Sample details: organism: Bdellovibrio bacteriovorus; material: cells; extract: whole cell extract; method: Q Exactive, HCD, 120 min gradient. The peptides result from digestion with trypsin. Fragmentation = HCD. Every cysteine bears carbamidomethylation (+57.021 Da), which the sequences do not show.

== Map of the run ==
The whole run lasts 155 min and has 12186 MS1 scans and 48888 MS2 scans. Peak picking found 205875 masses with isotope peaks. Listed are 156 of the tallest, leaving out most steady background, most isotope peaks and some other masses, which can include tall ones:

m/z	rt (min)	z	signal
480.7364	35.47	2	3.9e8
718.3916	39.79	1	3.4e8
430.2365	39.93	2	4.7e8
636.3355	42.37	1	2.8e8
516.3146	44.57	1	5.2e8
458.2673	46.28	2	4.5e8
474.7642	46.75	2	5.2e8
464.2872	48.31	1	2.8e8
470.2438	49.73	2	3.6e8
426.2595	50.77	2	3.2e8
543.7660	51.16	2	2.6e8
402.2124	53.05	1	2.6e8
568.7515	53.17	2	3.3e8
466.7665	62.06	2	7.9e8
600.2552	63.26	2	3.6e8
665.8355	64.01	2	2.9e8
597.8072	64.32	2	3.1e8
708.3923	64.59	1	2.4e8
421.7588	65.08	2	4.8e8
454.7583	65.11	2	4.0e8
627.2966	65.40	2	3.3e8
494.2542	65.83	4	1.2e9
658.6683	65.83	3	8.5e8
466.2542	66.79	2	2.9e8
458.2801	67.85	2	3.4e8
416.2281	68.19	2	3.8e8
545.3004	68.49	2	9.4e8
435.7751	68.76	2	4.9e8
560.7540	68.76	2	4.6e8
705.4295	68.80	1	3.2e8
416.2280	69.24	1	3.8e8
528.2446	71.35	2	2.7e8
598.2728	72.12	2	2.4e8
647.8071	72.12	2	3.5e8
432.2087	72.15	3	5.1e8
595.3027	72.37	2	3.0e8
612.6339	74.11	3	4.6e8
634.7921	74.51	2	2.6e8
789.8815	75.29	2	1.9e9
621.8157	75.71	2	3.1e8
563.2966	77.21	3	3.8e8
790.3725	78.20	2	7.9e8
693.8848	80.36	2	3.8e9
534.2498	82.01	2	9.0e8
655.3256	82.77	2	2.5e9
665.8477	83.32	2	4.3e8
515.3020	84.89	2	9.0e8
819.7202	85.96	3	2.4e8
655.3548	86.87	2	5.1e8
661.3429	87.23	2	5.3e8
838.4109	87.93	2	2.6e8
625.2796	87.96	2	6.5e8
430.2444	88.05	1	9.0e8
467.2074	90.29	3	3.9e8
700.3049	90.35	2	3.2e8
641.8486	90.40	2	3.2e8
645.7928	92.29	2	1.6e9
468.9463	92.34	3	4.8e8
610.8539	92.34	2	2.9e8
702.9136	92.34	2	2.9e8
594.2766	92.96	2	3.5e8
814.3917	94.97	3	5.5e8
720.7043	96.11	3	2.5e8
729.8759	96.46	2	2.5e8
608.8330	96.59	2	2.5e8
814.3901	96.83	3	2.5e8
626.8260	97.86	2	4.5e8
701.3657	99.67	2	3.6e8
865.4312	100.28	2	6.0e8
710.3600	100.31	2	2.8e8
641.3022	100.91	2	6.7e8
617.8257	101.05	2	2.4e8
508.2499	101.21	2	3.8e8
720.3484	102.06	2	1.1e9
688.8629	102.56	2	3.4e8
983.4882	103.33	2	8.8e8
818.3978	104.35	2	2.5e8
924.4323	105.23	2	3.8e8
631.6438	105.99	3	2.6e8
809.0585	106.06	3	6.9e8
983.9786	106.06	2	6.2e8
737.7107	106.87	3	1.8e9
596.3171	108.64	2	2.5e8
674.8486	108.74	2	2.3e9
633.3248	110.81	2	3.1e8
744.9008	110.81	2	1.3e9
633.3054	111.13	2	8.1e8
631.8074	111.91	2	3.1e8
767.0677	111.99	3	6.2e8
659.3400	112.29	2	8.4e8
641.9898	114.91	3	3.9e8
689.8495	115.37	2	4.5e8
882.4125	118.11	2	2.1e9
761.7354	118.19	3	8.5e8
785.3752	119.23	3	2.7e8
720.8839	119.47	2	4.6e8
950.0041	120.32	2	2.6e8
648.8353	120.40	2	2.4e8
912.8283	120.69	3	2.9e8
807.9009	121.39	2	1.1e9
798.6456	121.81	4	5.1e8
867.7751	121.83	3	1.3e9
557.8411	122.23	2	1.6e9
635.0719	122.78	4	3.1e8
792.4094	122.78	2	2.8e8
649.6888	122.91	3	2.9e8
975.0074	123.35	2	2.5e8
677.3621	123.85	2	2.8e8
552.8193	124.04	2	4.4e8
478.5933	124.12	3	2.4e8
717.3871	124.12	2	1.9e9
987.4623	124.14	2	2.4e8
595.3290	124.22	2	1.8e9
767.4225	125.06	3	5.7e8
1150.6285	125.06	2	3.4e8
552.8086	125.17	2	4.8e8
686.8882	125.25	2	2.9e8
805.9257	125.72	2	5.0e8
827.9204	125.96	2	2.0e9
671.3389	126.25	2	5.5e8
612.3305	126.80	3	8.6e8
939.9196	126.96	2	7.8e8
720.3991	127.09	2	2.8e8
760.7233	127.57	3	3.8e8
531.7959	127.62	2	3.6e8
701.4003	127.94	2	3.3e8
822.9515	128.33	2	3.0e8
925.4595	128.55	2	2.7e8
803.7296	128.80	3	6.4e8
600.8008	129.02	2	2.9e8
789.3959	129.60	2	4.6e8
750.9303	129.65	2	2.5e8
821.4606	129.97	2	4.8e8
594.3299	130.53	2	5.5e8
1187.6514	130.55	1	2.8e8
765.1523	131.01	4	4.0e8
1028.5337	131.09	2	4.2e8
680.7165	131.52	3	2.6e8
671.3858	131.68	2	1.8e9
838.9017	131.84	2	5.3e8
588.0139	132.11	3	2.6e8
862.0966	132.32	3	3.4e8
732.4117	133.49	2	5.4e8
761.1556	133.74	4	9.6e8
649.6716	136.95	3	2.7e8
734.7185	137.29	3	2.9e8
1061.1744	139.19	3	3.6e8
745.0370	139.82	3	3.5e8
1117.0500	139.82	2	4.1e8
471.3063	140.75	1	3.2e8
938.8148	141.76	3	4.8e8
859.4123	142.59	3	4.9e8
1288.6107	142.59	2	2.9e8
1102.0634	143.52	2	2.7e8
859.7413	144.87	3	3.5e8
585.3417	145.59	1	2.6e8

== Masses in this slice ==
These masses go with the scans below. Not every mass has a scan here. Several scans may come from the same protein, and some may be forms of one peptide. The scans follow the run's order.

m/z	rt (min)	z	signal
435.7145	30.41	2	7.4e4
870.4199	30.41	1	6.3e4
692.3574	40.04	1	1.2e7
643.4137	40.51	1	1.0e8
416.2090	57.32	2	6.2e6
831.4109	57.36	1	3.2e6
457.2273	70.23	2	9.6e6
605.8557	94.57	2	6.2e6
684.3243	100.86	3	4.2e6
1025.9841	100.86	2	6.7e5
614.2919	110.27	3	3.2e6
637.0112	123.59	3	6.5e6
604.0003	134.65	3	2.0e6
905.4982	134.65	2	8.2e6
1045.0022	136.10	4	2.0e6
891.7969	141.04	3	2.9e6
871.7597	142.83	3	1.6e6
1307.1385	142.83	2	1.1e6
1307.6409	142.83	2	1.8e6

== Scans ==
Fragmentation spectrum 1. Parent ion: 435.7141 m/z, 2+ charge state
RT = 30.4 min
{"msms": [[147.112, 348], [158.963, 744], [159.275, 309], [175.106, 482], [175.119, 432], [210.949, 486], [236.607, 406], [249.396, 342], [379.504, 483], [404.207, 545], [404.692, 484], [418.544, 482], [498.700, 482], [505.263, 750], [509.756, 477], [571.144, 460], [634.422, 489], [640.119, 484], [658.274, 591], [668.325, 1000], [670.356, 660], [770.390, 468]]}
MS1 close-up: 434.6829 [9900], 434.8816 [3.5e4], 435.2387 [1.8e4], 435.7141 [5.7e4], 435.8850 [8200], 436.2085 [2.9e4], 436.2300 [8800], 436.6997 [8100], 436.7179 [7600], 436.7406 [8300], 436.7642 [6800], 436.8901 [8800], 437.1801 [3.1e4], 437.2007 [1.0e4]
Labelled peaks: 147.112 y1 +K, 404.207 y3 +QE, 505.263 y4 +T, 668.325 y5 +Y, 175.106 a2
Candidates, best first:
1. TTYTQEK [95%]
Protein: YdiY protein (ydiY, Q6MRC5)

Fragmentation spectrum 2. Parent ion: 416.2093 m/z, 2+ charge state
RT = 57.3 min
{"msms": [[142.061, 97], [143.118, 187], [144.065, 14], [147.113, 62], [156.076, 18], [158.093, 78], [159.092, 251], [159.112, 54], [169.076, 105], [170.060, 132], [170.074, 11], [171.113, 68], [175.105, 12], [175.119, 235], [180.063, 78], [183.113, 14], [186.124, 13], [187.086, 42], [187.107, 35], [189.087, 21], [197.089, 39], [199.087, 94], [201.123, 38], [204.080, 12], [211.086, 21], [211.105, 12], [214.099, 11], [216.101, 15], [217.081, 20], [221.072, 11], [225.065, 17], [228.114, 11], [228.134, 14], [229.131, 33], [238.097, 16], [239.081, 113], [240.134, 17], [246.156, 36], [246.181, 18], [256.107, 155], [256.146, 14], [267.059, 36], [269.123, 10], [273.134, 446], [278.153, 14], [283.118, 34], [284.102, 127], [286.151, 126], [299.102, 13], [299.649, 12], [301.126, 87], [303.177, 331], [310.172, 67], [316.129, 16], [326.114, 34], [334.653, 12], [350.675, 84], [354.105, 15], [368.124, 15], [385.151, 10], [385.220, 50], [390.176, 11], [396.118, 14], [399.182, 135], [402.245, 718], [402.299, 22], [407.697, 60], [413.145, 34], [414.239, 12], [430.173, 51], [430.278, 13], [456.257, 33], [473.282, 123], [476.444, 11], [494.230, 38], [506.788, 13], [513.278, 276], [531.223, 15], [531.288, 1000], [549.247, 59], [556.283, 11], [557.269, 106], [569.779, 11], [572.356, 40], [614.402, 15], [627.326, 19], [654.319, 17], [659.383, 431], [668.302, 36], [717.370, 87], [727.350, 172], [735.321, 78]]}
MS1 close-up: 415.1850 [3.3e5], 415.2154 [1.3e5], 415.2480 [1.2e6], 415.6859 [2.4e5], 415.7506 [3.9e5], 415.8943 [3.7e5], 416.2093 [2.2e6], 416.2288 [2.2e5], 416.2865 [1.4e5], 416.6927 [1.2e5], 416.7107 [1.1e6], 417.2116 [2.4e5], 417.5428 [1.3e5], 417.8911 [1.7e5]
Labelled peaks: 175.119 y1 +R, 246.156 y2 +A, 303.177 y3 +G, 402.245 y4 +V, 531.288 y5 +E, 717.370 y6 +W, 301.126 b2 +NW, 430.173 b3 +E, 158.093 y1-NH3, 229.131 y2-NH3, 286.151 y3-NH3, 385.220 y4-NH3, 513.278 y5-H2O, 350.675 y6-NH3²⁺, 283.118 b2-H2O, 284.102 b2-NH3, 413.145 b3-NH3, 273.134 a2, 407.697 parent-NH3²⁺, 228.134 internal-VGA, 316.129 internal-WE, 159.092 imm. W
Candidates, best first:
1. NWEVGAR [99%]
Protein: YdiY protein (ydiY, Q6MRC5)

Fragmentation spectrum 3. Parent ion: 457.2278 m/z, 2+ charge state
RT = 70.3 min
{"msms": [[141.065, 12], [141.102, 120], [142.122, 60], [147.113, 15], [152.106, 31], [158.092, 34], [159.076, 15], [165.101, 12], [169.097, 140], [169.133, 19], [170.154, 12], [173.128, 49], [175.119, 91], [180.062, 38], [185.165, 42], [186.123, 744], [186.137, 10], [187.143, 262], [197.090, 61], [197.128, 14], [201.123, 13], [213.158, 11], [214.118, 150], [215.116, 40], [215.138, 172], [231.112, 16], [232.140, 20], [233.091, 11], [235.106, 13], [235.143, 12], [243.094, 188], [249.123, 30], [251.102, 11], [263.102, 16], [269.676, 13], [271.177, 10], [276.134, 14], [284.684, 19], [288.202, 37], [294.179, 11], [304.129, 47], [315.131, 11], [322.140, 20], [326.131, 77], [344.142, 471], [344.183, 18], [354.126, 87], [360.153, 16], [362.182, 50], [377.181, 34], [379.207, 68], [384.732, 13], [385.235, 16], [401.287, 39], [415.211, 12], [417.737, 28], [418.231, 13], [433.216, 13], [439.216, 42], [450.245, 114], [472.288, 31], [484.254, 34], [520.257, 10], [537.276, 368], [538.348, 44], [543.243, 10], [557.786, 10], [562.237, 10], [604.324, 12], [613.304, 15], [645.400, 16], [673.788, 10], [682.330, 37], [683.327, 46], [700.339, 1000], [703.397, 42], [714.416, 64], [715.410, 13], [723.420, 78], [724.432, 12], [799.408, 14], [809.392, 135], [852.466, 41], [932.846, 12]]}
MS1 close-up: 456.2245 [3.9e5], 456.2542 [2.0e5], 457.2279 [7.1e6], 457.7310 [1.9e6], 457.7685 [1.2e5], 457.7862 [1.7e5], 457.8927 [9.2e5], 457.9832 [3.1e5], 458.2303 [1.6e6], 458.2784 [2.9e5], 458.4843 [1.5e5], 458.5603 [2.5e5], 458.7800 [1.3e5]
Labelled peaks: 175.119 y1 +R, 232.140 y2 +G, 379.207 y3 +F, 450.245 y4 +A, 537.276 y5 +S, 700.339 y6 +Y, 799.408 y7 +V, 214.118 b2 +NV, 377.181 b3 +Y, 158.092 y1-NH3, 215.116 y2-NH3, 362.182 y3-NH3, 433.216 y4-NH3, 197.090 b2-NH3, 360.153 b3-NH3, 186.123 a2, 141.065 internal-SA-H2O, 159.076 internal-SA, 233.091 internal-YS-H2O, 251.102 internal-YS, 276.134 internal-AFG, 304.129 internal-YSA-H2O, 322.140 internal-YSA
Candidates, best first:
1. NVYSAFGR [90%]
Protein: YdiY protein (ydiY, Q6MRC5)
Probably mixed in: AGEFDEGQHILR [z=3] - 288.202 y2, 401.287 y3, 538.348 y4, 723.420 y6, 852.466 y7

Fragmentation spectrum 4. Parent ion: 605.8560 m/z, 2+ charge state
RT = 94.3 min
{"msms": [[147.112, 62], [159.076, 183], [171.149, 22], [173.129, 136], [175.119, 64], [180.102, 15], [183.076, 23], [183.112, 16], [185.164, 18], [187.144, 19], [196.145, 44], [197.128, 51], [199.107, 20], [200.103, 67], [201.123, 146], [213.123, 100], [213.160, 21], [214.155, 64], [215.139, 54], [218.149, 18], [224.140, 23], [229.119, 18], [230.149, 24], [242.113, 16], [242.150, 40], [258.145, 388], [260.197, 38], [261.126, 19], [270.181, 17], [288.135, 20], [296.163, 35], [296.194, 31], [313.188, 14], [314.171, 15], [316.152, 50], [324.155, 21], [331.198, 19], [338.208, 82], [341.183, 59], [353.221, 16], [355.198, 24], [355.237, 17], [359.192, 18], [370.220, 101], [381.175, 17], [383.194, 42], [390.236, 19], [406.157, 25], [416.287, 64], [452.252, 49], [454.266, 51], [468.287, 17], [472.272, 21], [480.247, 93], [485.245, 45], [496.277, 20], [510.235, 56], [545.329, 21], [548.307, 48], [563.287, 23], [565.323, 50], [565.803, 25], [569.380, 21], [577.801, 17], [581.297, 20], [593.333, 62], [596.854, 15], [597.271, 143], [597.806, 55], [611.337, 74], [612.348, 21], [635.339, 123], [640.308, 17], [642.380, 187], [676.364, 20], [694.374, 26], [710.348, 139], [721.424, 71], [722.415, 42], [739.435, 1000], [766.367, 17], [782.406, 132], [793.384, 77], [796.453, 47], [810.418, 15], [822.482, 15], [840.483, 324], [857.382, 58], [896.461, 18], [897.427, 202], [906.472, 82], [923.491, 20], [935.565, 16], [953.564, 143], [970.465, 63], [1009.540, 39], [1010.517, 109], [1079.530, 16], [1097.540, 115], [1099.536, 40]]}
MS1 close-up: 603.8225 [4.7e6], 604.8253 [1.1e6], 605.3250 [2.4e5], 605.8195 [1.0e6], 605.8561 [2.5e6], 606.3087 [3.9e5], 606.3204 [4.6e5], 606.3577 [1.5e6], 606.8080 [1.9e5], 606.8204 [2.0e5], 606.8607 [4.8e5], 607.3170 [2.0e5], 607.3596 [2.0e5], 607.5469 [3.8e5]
Labelled peaks: 147.112 y1 +K, 260.197 y2 +L, 416.287 y4 +GV, 545.329 y5 +E, 642.380 y6 +P, 739.435 y7 +P, 370.220 y7²⁺, 840.483 y8 +T, 953.564 y9 +L, 159.076 b2 +TG, 258.145 b3 +V, 472.272 b5 +LT, 721.424 y7-H2O, 722.415 y7-NH3, 935.565 y9-H2O, 353.221 b4-H2O, 454.266 b5-H2O, 230.149 a3, 596.854 parent-H2O²⁺, 185.164 internal-VL-CO, 187.144 internal-LT-CO, 197.128 internal-LT-H2O, 199.107 internal-TP, 213.160 internal-VL, 215.139 internal-LT, 270.181 internal-GVL, 296.163 internal-TPP, 324.155 internal-PPE, 381.175 internal-PPEG, 383.194 internal-PEGV, 480.247 internal-PPEGV, 496.277 internal-PEGVL, 593.333 internal-PPEGVL
Candidates, best first:
1. TGVLTPPEGVLK [99%]
Protein: Putative membrane protein (Bd3258, Q6MIA8)

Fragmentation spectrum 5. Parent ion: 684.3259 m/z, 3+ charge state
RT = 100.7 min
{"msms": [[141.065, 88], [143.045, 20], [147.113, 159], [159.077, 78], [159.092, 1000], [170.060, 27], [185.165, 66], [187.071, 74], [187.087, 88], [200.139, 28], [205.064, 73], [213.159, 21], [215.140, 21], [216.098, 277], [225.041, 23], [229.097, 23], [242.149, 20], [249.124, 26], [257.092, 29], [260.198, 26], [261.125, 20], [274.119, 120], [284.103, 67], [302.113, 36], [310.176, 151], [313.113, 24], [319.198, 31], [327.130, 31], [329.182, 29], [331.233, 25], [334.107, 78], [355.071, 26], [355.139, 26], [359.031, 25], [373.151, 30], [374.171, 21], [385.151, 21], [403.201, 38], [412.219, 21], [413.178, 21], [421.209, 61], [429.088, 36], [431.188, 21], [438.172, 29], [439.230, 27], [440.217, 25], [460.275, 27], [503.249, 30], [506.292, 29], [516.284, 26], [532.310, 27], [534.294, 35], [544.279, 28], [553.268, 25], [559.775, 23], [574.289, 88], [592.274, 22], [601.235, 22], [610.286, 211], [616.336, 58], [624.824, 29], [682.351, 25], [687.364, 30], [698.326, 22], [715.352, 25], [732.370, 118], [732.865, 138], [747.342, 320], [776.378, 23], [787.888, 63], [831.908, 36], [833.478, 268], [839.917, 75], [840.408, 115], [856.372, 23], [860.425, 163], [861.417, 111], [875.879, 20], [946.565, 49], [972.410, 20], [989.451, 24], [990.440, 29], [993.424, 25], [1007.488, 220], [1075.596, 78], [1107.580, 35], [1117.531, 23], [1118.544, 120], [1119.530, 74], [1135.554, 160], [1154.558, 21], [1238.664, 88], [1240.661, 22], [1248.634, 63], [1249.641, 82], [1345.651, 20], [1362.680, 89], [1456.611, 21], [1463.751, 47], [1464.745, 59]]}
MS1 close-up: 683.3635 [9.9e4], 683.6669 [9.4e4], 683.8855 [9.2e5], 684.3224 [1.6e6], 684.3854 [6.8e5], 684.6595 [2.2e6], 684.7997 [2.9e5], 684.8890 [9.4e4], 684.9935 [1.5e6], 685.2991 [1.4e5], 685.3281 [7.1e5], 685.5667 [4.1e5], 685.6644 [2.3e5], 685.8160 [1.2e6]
Labelled peaks: 147.113 y1 +K, 310.176 y2 +Y, 553.268 y4 +NE, 610.286 y5 +G, 747.342 y6 +H, 374.171 y6²⁺, 860.425 y7 +L, 1007.488 y8 +F, 1135.554 y9 +Q, 1248.634 y10 +I, 624.824 y10²⁺, 1362.680 y11 +N, 1463.751 y12 +T, 732.370 y12²⁺, 839.917 y14²⁺ +SQ, 187.071 b2 +AD, 373.151 b3 +W, 421.209 y3-H2O, 592.274 y5-H2O, 1117.531 y9-H2O, 1118.544 y9-NH3, 559.775 y9-NH3²⁺, 1345.651 y11-NH3, 787.888 y13-NH3²⁺, 355.139 b3-H2O, 159.077 a2, 216.098 internal-SQ, 242.149 internal-IQ, 274.119 internal-WS, 302.113 internal-DW, 329.182 internal-TNI, 431.188 internal-SQTN, 438.172 internal-HGNE, 159.092 imm. W, 732.865 y12²⁺ iso1, 1249.641 y10 iso1, 1464.745 y12 iso1
Candidates, best first:
1. ADWSQTNIQFLHGNEYK [99%]
Protein: Putative membrane protein (Bd3258, Q6MIA8)

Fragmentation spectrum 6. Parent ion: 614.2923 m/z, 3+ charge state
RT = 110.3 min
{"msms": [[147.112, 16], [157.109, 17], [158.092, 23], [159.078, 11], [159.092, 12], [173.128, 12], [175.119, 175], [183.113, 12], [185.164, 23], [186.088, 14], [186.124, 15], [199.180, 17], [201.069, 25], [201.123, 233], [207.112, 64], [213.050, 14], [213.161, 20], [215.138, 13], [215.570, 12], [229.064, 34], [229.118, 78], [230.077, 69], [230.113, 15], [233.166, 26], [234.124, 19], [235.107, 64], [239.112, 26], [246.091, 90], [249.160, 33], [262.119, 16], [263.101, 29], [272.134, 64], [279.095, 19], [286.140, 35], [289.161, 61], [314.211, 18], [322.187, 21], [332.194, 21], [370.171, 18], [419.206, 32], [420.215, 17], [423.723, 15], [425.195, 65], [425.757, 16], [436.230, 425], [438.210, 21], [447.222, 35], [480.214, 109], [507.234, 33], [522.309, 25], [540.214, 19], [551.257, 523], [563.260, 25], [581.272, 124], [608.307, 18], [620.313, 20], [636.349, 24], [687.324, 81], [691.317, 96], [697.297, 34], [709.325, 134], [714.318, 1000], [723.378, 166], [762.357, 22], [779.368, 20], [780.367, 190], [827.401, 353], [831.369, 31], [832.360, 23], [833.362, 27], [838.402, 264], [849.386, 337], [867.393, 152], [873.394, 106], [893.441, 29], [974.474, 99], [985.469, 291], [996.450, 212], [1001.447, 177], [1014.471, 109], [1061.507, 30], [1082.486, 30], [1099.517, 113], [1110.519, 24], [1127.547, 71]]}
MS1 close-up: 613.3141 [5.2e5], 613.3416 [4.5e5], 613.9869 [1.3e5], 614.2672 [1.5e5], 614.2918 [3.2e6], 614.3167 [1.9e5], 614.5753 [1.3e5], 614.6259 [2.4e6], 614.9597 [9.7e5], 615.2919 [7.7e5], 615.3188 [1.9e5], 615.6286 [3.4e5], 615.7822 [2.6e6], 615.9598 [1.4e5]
Labelled peaks: 175.119 y1 +R, 289.161 y2 +N, 436.230 y3 +F, 551.257 y4 +D, 714.318 y5 +Y, 827.401 y6 +L, 974.474 y7 +F, 1061.507 y8 +S, 230.077 b2 +DN, 480.214 b4 +IH, 581.272 b5 +T, 709.325 b6 +Q, 780.367 b7 +A, 867.393 b8 +S, 1014.471 b9 +F, 1127.547 b10 +L, 157.109 y1-H2O, 158.092 y1-NH3, 272.134 y2-NH3, 419.206 y3-NH3, 697.297 y5-NH3, 213.050 b2-NH3, 563.260 b5-H2O, 691.317 b6-H2O, 762.357 b7-H2O, 849.386 b8-H2O, 425.195 b8-H2O²⁺, 996.450 b9-H2O, 1110.519 b10-NH3, 159.078 internal-AS, 207.112 internal-SF-CO, 230.113 internal-TQ, 234.124 internal-FN-CO, 235.107 internal-SF, 239.112 internal-HT, 262.119 internal-FN, 263.101 internal-DF, 279.095 internal-YD, 438.210 internal-HTQA
Candidates, best first:
1. DNIHTQASFLYDFNR [99%]
Protein: Putative membrane protein (Bd3258, Q6MIA8)

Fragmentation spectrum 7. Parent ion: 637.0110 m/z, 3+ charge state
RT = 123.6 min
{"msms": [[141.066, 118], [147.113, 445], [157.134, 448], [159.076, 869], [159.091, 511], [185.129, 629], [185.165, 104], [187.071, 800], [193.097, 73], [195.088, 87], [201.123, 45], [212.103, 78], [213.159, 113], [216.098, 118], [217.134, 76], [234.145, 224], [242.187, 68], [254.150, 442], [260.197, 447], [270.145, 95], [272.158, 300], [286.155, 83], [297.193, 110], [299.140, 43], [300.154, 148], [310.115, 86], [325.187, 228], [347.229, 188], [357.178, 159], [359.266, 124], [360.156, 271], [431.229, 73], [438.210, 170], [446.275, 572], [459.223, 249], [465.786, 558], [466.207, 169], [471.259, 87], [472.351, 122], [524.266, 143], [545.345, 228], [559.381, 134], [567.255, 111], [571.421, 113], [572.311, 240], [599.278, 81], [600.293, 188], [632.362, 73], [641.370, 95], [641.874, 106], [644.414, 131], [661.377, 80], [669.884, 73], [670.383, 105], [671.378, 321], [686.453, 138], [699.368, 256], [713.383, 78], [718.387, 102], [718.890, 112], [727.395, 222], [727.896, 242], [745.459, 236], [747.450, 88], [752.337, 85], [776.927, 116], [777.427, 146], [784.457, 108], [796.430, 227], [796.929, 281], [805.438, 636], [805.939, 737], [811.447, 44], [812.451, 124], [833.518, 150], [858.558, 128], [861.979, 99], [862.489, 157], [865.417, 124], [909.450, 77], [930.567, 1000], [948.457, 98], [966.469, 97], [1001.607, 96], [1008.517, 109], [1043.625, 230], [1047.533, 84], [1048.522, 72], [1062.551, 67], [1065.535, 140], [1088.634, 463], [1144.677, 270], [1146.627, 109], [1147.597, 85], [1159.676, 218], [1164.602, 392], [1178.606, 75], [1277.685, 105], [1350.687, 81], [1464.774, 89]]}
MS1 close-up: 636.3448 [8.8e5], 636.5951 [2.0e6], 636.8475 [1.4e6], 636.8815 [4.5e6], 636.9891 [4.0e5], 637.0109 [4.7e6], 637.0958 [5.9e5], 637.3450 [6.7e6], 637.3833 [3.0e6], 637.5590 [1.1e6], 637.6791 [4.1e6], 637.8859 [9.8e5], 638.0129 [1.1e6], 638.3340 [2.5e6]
Labelled peaks: 147.113 y1 +K, 260.197 y2 +L, 446.275 y3 +W, 545.345 y4 +V, 644.414 y5 +V, 745.459 y6 +T, 1043.625 y9 +GQL, 1144.677 y10 +T, 641.370 y11²⁺ +H, 669.884 y12²⁺ +G, 727.395 y13²⁺ +D, 776.927 y14²⁺ +V, 805.438 y15²⁺ +G, 861.979 y16²⁺ +L, 187.071 b2 +DA, 300.154 b3 +L, 357.178 b4 +G, 242.187 y2-H2O, 632.362 y11-H2O²⁺, 718.387 y13-H2O²⁺, 796.430 y15-H2O²⁺, 796.929 y15-NH3²⁺, 159.076 a2, 272.158 a3, 310.115 internal-DGH, 159.091 imm. W, 641.874 y11²⁺ iso1, 670.383 y12²⁺ iso1, 718.890 y13-H2O²⁺ iso1, 727.896 y13²⁺ iso1, 777.427 y14²⁺ iso1, 805.939 y15²⁺ iso1
Candidates, best first:
1. DALGVDGHTGQLTVVWLK [99%]
Protein: Putative membrane protein (Bd3258, Q6MIA8)

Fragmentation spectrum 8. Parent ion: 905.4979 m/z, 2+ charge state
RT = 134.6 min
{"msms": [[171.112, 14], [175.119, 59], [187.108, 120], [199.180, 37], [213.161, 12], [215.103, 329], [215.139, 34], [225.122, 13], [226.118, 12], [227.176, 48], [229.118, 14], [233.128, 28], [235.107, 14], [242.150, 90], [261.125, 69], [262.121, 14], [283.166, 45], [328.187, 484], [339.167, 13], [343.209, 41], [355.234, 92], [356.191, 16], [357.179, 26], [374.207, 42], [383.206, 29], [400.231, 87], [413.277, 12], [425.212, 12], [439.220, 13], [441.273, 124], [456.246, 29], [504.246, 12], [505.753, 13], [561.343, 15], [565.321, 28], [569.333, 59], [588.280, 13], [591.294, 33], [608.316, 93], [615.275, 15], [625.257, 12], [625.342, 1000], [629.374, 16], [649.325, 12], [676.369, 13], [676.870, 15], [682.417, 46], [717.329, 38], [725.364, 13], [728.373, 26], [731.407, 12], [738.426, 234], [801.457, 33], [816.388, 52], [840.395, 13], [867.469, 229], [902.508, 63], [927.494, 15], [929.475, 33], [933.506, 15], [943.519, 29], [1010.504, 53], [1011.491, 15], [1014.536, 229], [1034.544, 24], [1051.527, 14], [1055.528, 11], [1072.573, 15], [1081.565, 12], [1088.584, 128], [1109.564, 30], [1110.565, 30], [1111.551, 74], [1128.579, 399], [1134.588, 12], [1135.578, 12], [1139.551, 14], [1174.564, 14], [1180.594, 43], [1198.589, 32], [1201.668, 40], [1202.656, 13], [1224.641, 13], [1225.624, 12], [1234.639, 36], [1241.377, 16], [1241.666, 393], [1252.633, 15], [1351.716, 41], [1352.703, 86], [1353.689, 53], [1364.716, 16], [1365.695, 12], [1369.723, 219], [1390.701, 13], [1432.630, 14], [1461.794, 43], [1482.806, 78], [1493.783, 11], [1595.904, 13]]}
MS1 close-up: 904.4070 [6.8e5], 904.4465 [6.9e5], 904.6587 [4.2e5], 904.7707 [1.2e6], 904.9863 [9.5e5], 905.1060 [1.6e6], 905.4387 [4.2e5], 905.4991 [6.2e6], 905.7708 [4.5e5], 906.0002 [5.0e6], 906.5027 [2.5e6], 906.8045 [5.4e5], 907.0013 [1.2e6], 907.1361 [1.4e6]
Labelled peaks: 175.119 y1 +R, 343.209 y3 +PA, 400.231 y4 +G, 625.342 y6 +PQ, 738.426 y7 +I, 867.469 y8 +E, 1014.536 y9 +F, 1128.579 y10 +N, 1241.666 y11 +L, 1369.723 y12 +Q, 1482.806 y13 +L, 1595.904 y14 +L, 215.103 b2 +DV, 328.187 b3 +L, 441.273 b4 +L, 569.333 b5 +Q, 682.417 b6 +L, 943.519 b8 +NF, 1072.573 b9 +E, 383.206 y4-NH3, 608.316 y6-NH3, 1110.565 y10-H2O, 1111.551 y10-NH3, 1224.641 y11-NH3, 1351.716 y12-H2O, 1352.703 y12-NH3, 187.108 a2, 413.277 a4, 199.180 internal-LL-CO, 213.161 internal-VL, 226.118 internal-PQ, 227.176 internal-LL, 242.150 internal-LQ, 262.121 internal-NF, 355.234 internal-LLQ, 356.191 internal-QLN, 504.246 internal-LNFE
Candidates, best first:
1. DVLLQLNFEIPQGPAR [99%]
Protein: Putative membrane protein (Bd3258, Q6MIA8)

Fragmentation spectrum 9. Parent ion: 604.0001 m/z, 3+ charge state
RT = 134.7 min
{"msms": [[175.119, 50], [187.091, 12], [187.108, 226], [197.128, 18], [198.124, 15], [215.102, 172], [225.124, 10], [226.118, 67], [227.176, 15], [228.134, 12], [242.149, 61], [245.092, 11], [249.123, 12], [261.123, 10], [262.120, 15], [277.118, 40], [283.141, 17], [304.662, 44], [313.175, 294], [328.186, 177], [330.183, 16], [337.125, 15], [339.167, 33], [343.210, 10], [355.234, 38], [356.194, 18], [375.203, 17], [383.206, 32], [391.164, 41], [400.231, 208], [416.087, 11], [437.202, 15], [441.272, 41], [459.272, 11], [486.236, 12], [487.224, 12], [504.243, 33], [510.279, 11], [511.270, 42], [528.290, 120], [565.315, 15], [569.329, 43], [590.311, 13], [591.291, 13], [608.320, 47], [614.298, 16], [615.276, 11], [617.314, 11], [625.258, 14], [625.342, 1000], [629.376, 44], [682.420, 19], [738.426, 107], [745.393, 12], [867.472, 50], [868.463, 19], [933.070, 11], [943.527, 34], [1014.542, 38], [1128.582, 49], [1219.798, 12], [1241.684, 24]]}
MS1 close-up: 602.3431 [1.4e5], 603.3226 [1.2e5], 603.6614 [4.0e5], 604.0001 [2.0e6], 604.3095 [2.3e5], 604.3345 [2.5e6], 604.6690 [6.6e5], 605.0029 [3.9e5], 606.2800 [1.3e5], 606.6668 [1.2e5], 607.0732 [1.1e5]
Same neutral mass as scan 8, in a different charge state and at about the same time. Recurring here: scan 8's y1, y3, y4, y6, y7, y8, y9 and y10.
Labelled peaks: 175.119 y1 +R, 343.210 y3 +PA, 400.231 y4 +G, 528.290 y5 +Q, 625.342 y6 +P, 313.175 y6²⁺, 738.426 y7 +I, 867.472 y8 +E, 1014.542 y9 +F, 1128.582 y10 +N, 215.102 b2 +DV, 328.186 b3 +L, 441.272 b4 +L, 569.329 b5 +Q, 682.420 b6 +L, 943.527 b8 +NF, 383.206 y4-NH3, 608.320 y6-NH3, 304.662 y6-NH3²⁺, 187.108 a2, 198.124 internal-PQ-CO, 226.118 internal-PQ, 227.176 internal-LL, 228.134 internal-LN, 242.149 internal-LQ, 249.123 internal-FE-CO, 262.120 internal-NF, 277.118 internal-FE, 283.141 internal-PQG, 355.234 internal-LLQ, 356.194 internal-QLN, 375.203 internal-LNF, 391.164 internal-NFE, 504.243 internal-LNFE
Candidates, best first:
1. DVLLQLNFEIPQGPAR [99%]
Protein: Putative membrane protein (Bd3258, Q6MIA8)

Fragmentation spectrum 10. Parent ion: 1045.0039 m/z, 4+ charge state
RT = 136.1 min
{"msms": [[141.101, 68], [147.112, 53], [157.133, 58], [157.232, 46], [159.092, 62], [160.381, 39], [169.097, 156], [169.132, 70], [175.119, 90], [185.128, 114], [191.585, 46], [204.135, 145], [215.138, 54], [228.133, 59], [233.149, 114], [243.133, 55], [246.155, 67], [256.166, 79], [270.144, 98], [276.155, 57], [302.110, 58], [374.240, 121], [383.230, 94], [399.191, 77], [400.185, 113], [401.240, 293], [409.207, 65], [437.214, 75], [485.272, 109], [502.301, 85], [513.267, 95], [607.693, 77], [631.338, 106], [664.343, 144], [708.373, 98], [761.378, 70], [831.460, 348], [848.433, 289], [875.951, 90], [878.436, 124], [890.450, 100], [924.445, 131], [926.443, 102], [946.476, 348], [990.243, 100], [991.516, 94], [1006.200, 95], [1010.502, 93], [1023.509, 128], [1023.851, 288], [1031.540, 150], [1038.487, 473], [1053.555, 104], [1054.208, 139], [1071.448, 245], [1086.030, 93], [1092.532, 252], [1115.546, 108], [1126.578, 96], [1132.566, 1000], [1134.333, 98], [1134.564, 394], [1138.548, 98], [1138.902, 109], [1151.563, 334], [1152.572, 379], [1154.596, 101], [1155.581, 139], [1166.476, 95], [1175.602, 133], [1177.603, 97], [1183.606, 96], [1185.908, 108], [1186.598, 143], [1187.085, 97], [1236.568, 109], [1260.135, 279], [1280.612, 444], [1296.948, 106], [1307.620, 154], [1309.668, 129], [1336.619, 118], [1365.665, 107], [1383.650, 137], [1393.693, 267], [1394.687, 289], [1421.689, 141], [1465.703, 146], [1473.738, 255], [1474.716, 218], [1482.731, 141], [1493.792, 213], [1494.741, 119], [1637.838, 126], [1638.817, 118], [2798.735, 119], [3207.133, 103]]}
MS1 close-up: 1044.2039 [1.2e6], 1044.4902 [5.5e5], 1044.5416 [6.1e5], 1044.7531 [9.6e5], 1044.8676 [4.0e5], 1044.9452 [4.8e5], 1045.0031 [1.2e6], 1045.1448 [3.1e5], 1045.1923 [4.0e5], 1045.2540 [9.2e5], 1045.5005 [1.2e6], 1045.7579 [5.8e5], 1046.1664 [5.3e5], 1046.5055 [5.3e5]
Labelled peaks: -
Candidates, best first: no reliable match

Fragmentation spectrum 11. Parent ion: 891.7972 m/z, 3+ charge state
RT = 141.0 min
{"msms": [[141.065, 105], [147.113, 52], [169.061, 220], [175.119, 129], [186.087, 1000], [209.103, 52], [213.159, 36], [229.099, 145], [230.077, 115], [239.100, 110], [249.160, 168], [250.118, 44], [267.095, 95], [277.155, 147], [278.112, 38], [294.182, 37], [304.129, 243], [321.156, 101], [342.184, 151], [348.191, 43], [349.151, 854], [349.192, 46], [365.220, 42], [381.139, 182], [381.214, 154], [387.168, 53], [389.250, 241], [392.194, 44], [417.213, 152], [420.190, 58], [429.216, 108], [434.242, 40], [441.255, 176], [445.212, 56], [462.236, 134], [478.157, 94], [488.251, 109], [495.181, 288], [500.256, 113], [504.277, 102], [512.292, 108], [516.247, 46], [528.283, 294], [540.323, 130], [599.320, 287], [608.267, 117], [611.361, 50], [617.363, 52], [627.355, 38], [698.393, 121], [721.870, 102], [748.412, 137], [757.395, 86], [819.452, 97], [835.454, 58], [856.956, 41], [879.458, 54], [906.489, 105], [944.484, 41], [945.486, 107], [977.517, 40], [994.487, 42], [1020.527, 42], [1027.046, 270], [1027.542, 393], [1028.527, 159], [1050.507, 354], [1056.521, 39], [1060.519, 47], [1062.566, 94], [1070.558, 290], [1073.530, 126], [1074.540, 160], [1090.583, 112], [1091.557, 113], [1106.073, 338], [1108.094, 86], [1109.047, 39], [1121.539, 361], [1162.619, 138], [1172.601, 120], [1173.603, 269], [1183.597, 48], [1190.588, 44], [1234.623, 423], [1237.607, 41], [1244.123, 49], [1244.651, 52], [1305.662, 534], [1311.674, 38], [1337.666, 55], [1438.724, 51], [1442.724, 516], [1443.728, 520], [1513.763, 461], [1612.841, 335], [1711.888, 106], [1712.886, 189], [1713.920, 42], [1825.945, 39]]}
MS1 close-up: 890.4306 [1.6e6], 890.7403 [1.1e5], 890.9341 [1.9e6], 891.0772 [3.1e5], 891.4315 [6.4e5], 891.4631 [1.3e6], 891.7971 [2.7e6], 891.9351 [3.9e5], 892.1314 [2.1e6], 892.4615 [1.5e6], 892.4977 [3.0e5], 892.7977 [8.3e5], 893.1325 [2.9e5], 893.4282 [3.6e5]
Labelled peaks: -
Candidates, best first: unidentified

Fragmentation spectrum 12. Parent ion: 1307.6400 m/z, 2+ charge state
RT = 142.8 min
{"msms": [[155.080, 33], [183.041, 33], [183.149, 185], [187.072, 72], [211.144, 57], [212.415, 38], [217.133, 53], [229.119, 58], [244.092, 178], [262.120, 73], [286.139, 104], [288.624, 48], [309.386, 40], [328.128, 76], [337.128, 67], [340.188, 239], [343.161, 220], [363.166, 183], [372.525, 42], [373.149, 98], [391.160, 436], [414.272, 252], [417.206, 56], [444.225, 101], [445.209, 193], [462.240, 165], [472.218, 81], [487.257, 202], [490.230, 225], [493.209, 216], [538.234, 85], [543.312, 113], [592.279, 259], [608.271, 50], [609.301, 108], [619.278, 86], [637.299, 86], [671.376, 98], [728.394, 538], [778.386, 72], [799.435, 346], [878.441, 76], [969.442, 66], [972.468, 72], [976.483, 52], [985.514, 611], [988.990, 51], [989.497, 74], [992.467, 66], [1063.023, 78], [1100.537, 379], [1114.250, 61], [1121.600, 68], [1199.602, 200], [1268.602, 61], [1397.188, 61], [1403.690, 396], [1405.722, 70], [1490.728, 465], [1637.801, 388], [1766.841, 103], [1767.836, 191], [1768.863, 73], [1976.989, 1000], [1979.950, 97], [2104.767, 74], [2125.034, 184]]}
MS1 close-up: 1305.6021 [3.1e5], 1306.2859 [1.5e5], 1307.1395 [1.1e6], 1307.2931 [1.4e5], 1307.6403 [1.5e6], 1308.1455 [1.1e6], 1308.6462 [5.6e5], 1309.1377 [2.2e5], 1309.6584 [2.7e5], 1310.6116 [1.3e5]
Labelled peaks: 414.272 y4, 543.312 y5 +E, 671.376 y6 +Q, 728.394 y7 +G, 799.435 y8 +A, 985.514 y9 +W, 1100.537 y10 +D, 1199.602 y11 +V, 1403.690 y13 +GF, 1490.728 y14 +S, 1637.801 y15 +F, 1766.841 y16 +E, 1976.989 y18 +PL, 988.990 y18²⁺, 262.120 b3 +FGG, 391.160 b4 +E, 490.230 b5 +V, 637.299 b6 +F, 976.483 b9 +PLE, 373.149 b4-H2O, 472.218 b5-H2O, 619.278 b6-H2O, 363.166 a4, 609.301 a6, 155.080 internal-GP, 183.149 internal-PL-CO, 187.072 internal-GE, 211.144 internal-PL, 229.119 internal-EV, 244.092 internal-GGE, 286.139 internal-GEV, 340.188 internal-PLE, 343.161 internal-GGEV, 487.257 internal-FPLE, 989.497 y18²⁺ iso1, 1767.836 y16 iso1
Candidates, best first:
1. FGGEVFPLEFSGFVDWAGQEGPLK selected as M+1 [99%]
Protein: Putative membrane protein (Bd3258, Q6MIA8)

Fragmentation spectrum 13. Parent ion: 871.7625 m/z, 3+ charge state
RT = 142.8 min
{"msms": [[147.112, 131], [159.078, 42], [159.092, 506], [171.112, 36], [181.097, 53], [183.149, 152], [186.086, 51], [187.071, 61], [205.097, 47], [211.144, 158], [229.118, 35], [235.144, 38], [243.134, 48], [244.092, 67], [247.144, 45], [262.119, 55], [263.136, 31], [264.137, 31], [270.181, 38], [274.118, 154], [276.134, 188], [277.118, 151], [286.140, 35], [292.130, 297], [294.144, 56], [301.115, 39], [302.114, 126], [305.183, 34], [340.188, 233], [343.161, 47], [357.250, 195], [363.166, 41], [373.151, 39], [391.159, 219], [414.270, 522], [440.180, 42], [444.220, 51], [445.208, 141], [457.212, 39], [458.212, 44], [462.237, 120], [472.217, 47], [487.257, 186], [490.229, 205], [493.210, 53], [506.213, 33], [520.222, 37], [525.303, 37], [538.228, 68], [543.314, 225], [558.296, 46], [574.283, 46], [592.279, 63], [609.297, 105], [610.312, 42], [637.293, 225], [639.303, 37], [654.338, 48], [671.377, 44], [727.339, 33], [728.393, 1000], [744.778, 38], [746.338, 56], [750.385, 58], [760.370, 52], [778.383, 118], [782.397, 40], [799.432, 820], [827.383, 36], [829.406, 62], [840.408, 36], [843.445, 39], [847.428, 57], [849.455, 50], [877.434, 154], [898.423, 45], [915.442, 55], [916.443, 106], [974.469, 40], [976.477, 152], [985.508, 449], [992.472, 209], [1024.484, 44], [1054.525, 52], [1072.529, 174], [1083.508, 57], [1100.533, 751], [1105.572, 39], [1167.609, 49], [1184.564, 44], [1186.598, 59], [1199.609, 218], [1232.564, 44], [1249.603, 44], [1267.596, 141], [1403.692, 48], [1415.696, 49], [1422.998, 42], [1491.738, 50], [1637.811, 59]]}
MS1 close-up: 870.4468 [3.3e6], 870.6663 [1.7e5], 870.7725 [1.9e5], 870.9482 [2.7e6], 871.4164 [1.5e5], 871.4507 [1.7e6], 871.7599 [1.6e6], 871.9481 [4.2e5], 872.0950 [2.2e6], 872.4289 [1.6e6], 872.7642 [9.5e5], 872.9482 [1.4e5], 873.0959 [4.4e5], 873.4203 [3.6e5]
Labelled peaks: 147.112 y1 +K, 357.250 y3 +PL, 414.270 y4 +G, 543.314 y5 +E, 671.377 y6 +Q, 728.393 y7 +G, 799.432 y8 +A, 985.508 y9 +W, 1100.533 y10 +D, 1199.609 y11 +V, 1403.692 y13 +GF, 1637.811 y15 +FS, 205.097 b2 +FG, 262.119 b3 +G, 391.159 b4 +E, 490.229 b5 +V, 637.293 b6 +F, 847.428 b8 +PL, 976.477 b9 +E, 1267.596 b12 +FSG, 525.303 y5-H2O, 654.338 y6-NH3, 782.397 y8-NH3, 1083.508 y10-NH3, 373.151 b4-H2O, 472.217 b5-H2O, 1249.603 b12-H2O, 363.166 a4, 462.237 a5, 159.078 internal-GE-CO, 183.149 internal-PL-CO, 186.086 internal-GQ, 187.071 internal-GE, 211.144 internal-PL, 229.118 internal-EV, 243.134 internal-LE, 244.092 internal-GGE, 247.144 internal-VF, 274.118 internal-DW-CO, 277.118 internal-EF, 286.140 internal-GEV, 292.130 internal-FSG, 302.114 internal-DW, 340.188 internal-PLE, 343.161 internal-GGEV, 487.257 internal-FPLE, 574.283 internal-PLEFS, 159.092 imm. W
Candidates, best first:
1. FGGEVFPLEFSGFVDWAGQEGPLK [99%]
Protein: Putative membrane protein (Bd3258, Q6MIA8)

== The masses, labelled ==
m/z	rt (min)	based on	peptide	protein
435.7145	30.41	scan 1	TTYTQEK	ydiY
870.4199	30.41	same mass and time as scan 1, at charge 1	TTYTQEK	ydiY
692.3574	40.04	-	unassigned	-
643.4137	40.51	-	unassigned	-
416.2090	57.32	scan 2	NWEVGAR	ydiY
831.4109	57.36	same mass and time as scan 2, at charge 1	NWEVGAR	ydiY
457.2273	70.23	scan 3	NVYSAFGR	ydiY
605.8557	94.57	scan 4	TGVLTPPEGVLK	Putative membrane protein (Q6MIA8)
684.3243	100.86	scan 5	ADWSQTNIQFLHGNEYK	Putative membrane protein (Q6MIA8)
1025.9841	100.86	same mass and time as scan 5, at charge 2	ADWSQTNIQFLHGNEYK	Putative membrane protein (Q6MIA8)
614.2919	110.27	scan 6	DNIHTQASFLYDFNR	Putative membrane protein (Q6MIA8)
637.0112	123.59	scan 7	DALGVDGHTGQLTVVWLK	Putative membrane protein (Q6MIA8)
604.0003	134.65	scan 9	DVLLQLNFEIPQGPAR	Putative membrane protein (Q6MIA8)
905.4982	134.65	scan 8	DVLLQLNFEIPQGPAR	Putative membrane protein (Q6MIA8)
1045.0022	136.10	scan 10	unassigned	-
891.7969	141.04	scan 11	unassigned	-
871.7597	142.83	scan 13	FGGEVFPLEFSGFVDWAGQEGPLK	Putative membrane protein (Q6MIA8)
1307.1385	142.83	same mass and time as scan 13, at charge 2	FGGEVFPLEFSGFVDWAGQEGPLK	Putative membrane protein (Q6MIA8)
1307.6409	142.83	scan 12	FGGEVFPLEFSGFVDWAGQEGPLK selected as M+1	Putative membrane protein (Q6MIA8)

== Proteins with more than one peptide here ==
- Scans 1, 2 and 3: 3 peptides of YdiY protein (ydiY, Q6MRC5). These scans cover residues 52-66 and 80-86 of its 238 residues.
- Scans 4, 5, 6, 7, 8, 9, 12 and 13: 6 peptides of Putative membrane protein (Bd3258, Q6MIA8). These scans cover residues 32-48, 103-130, 157-174 and 176-214 of its 253 residues.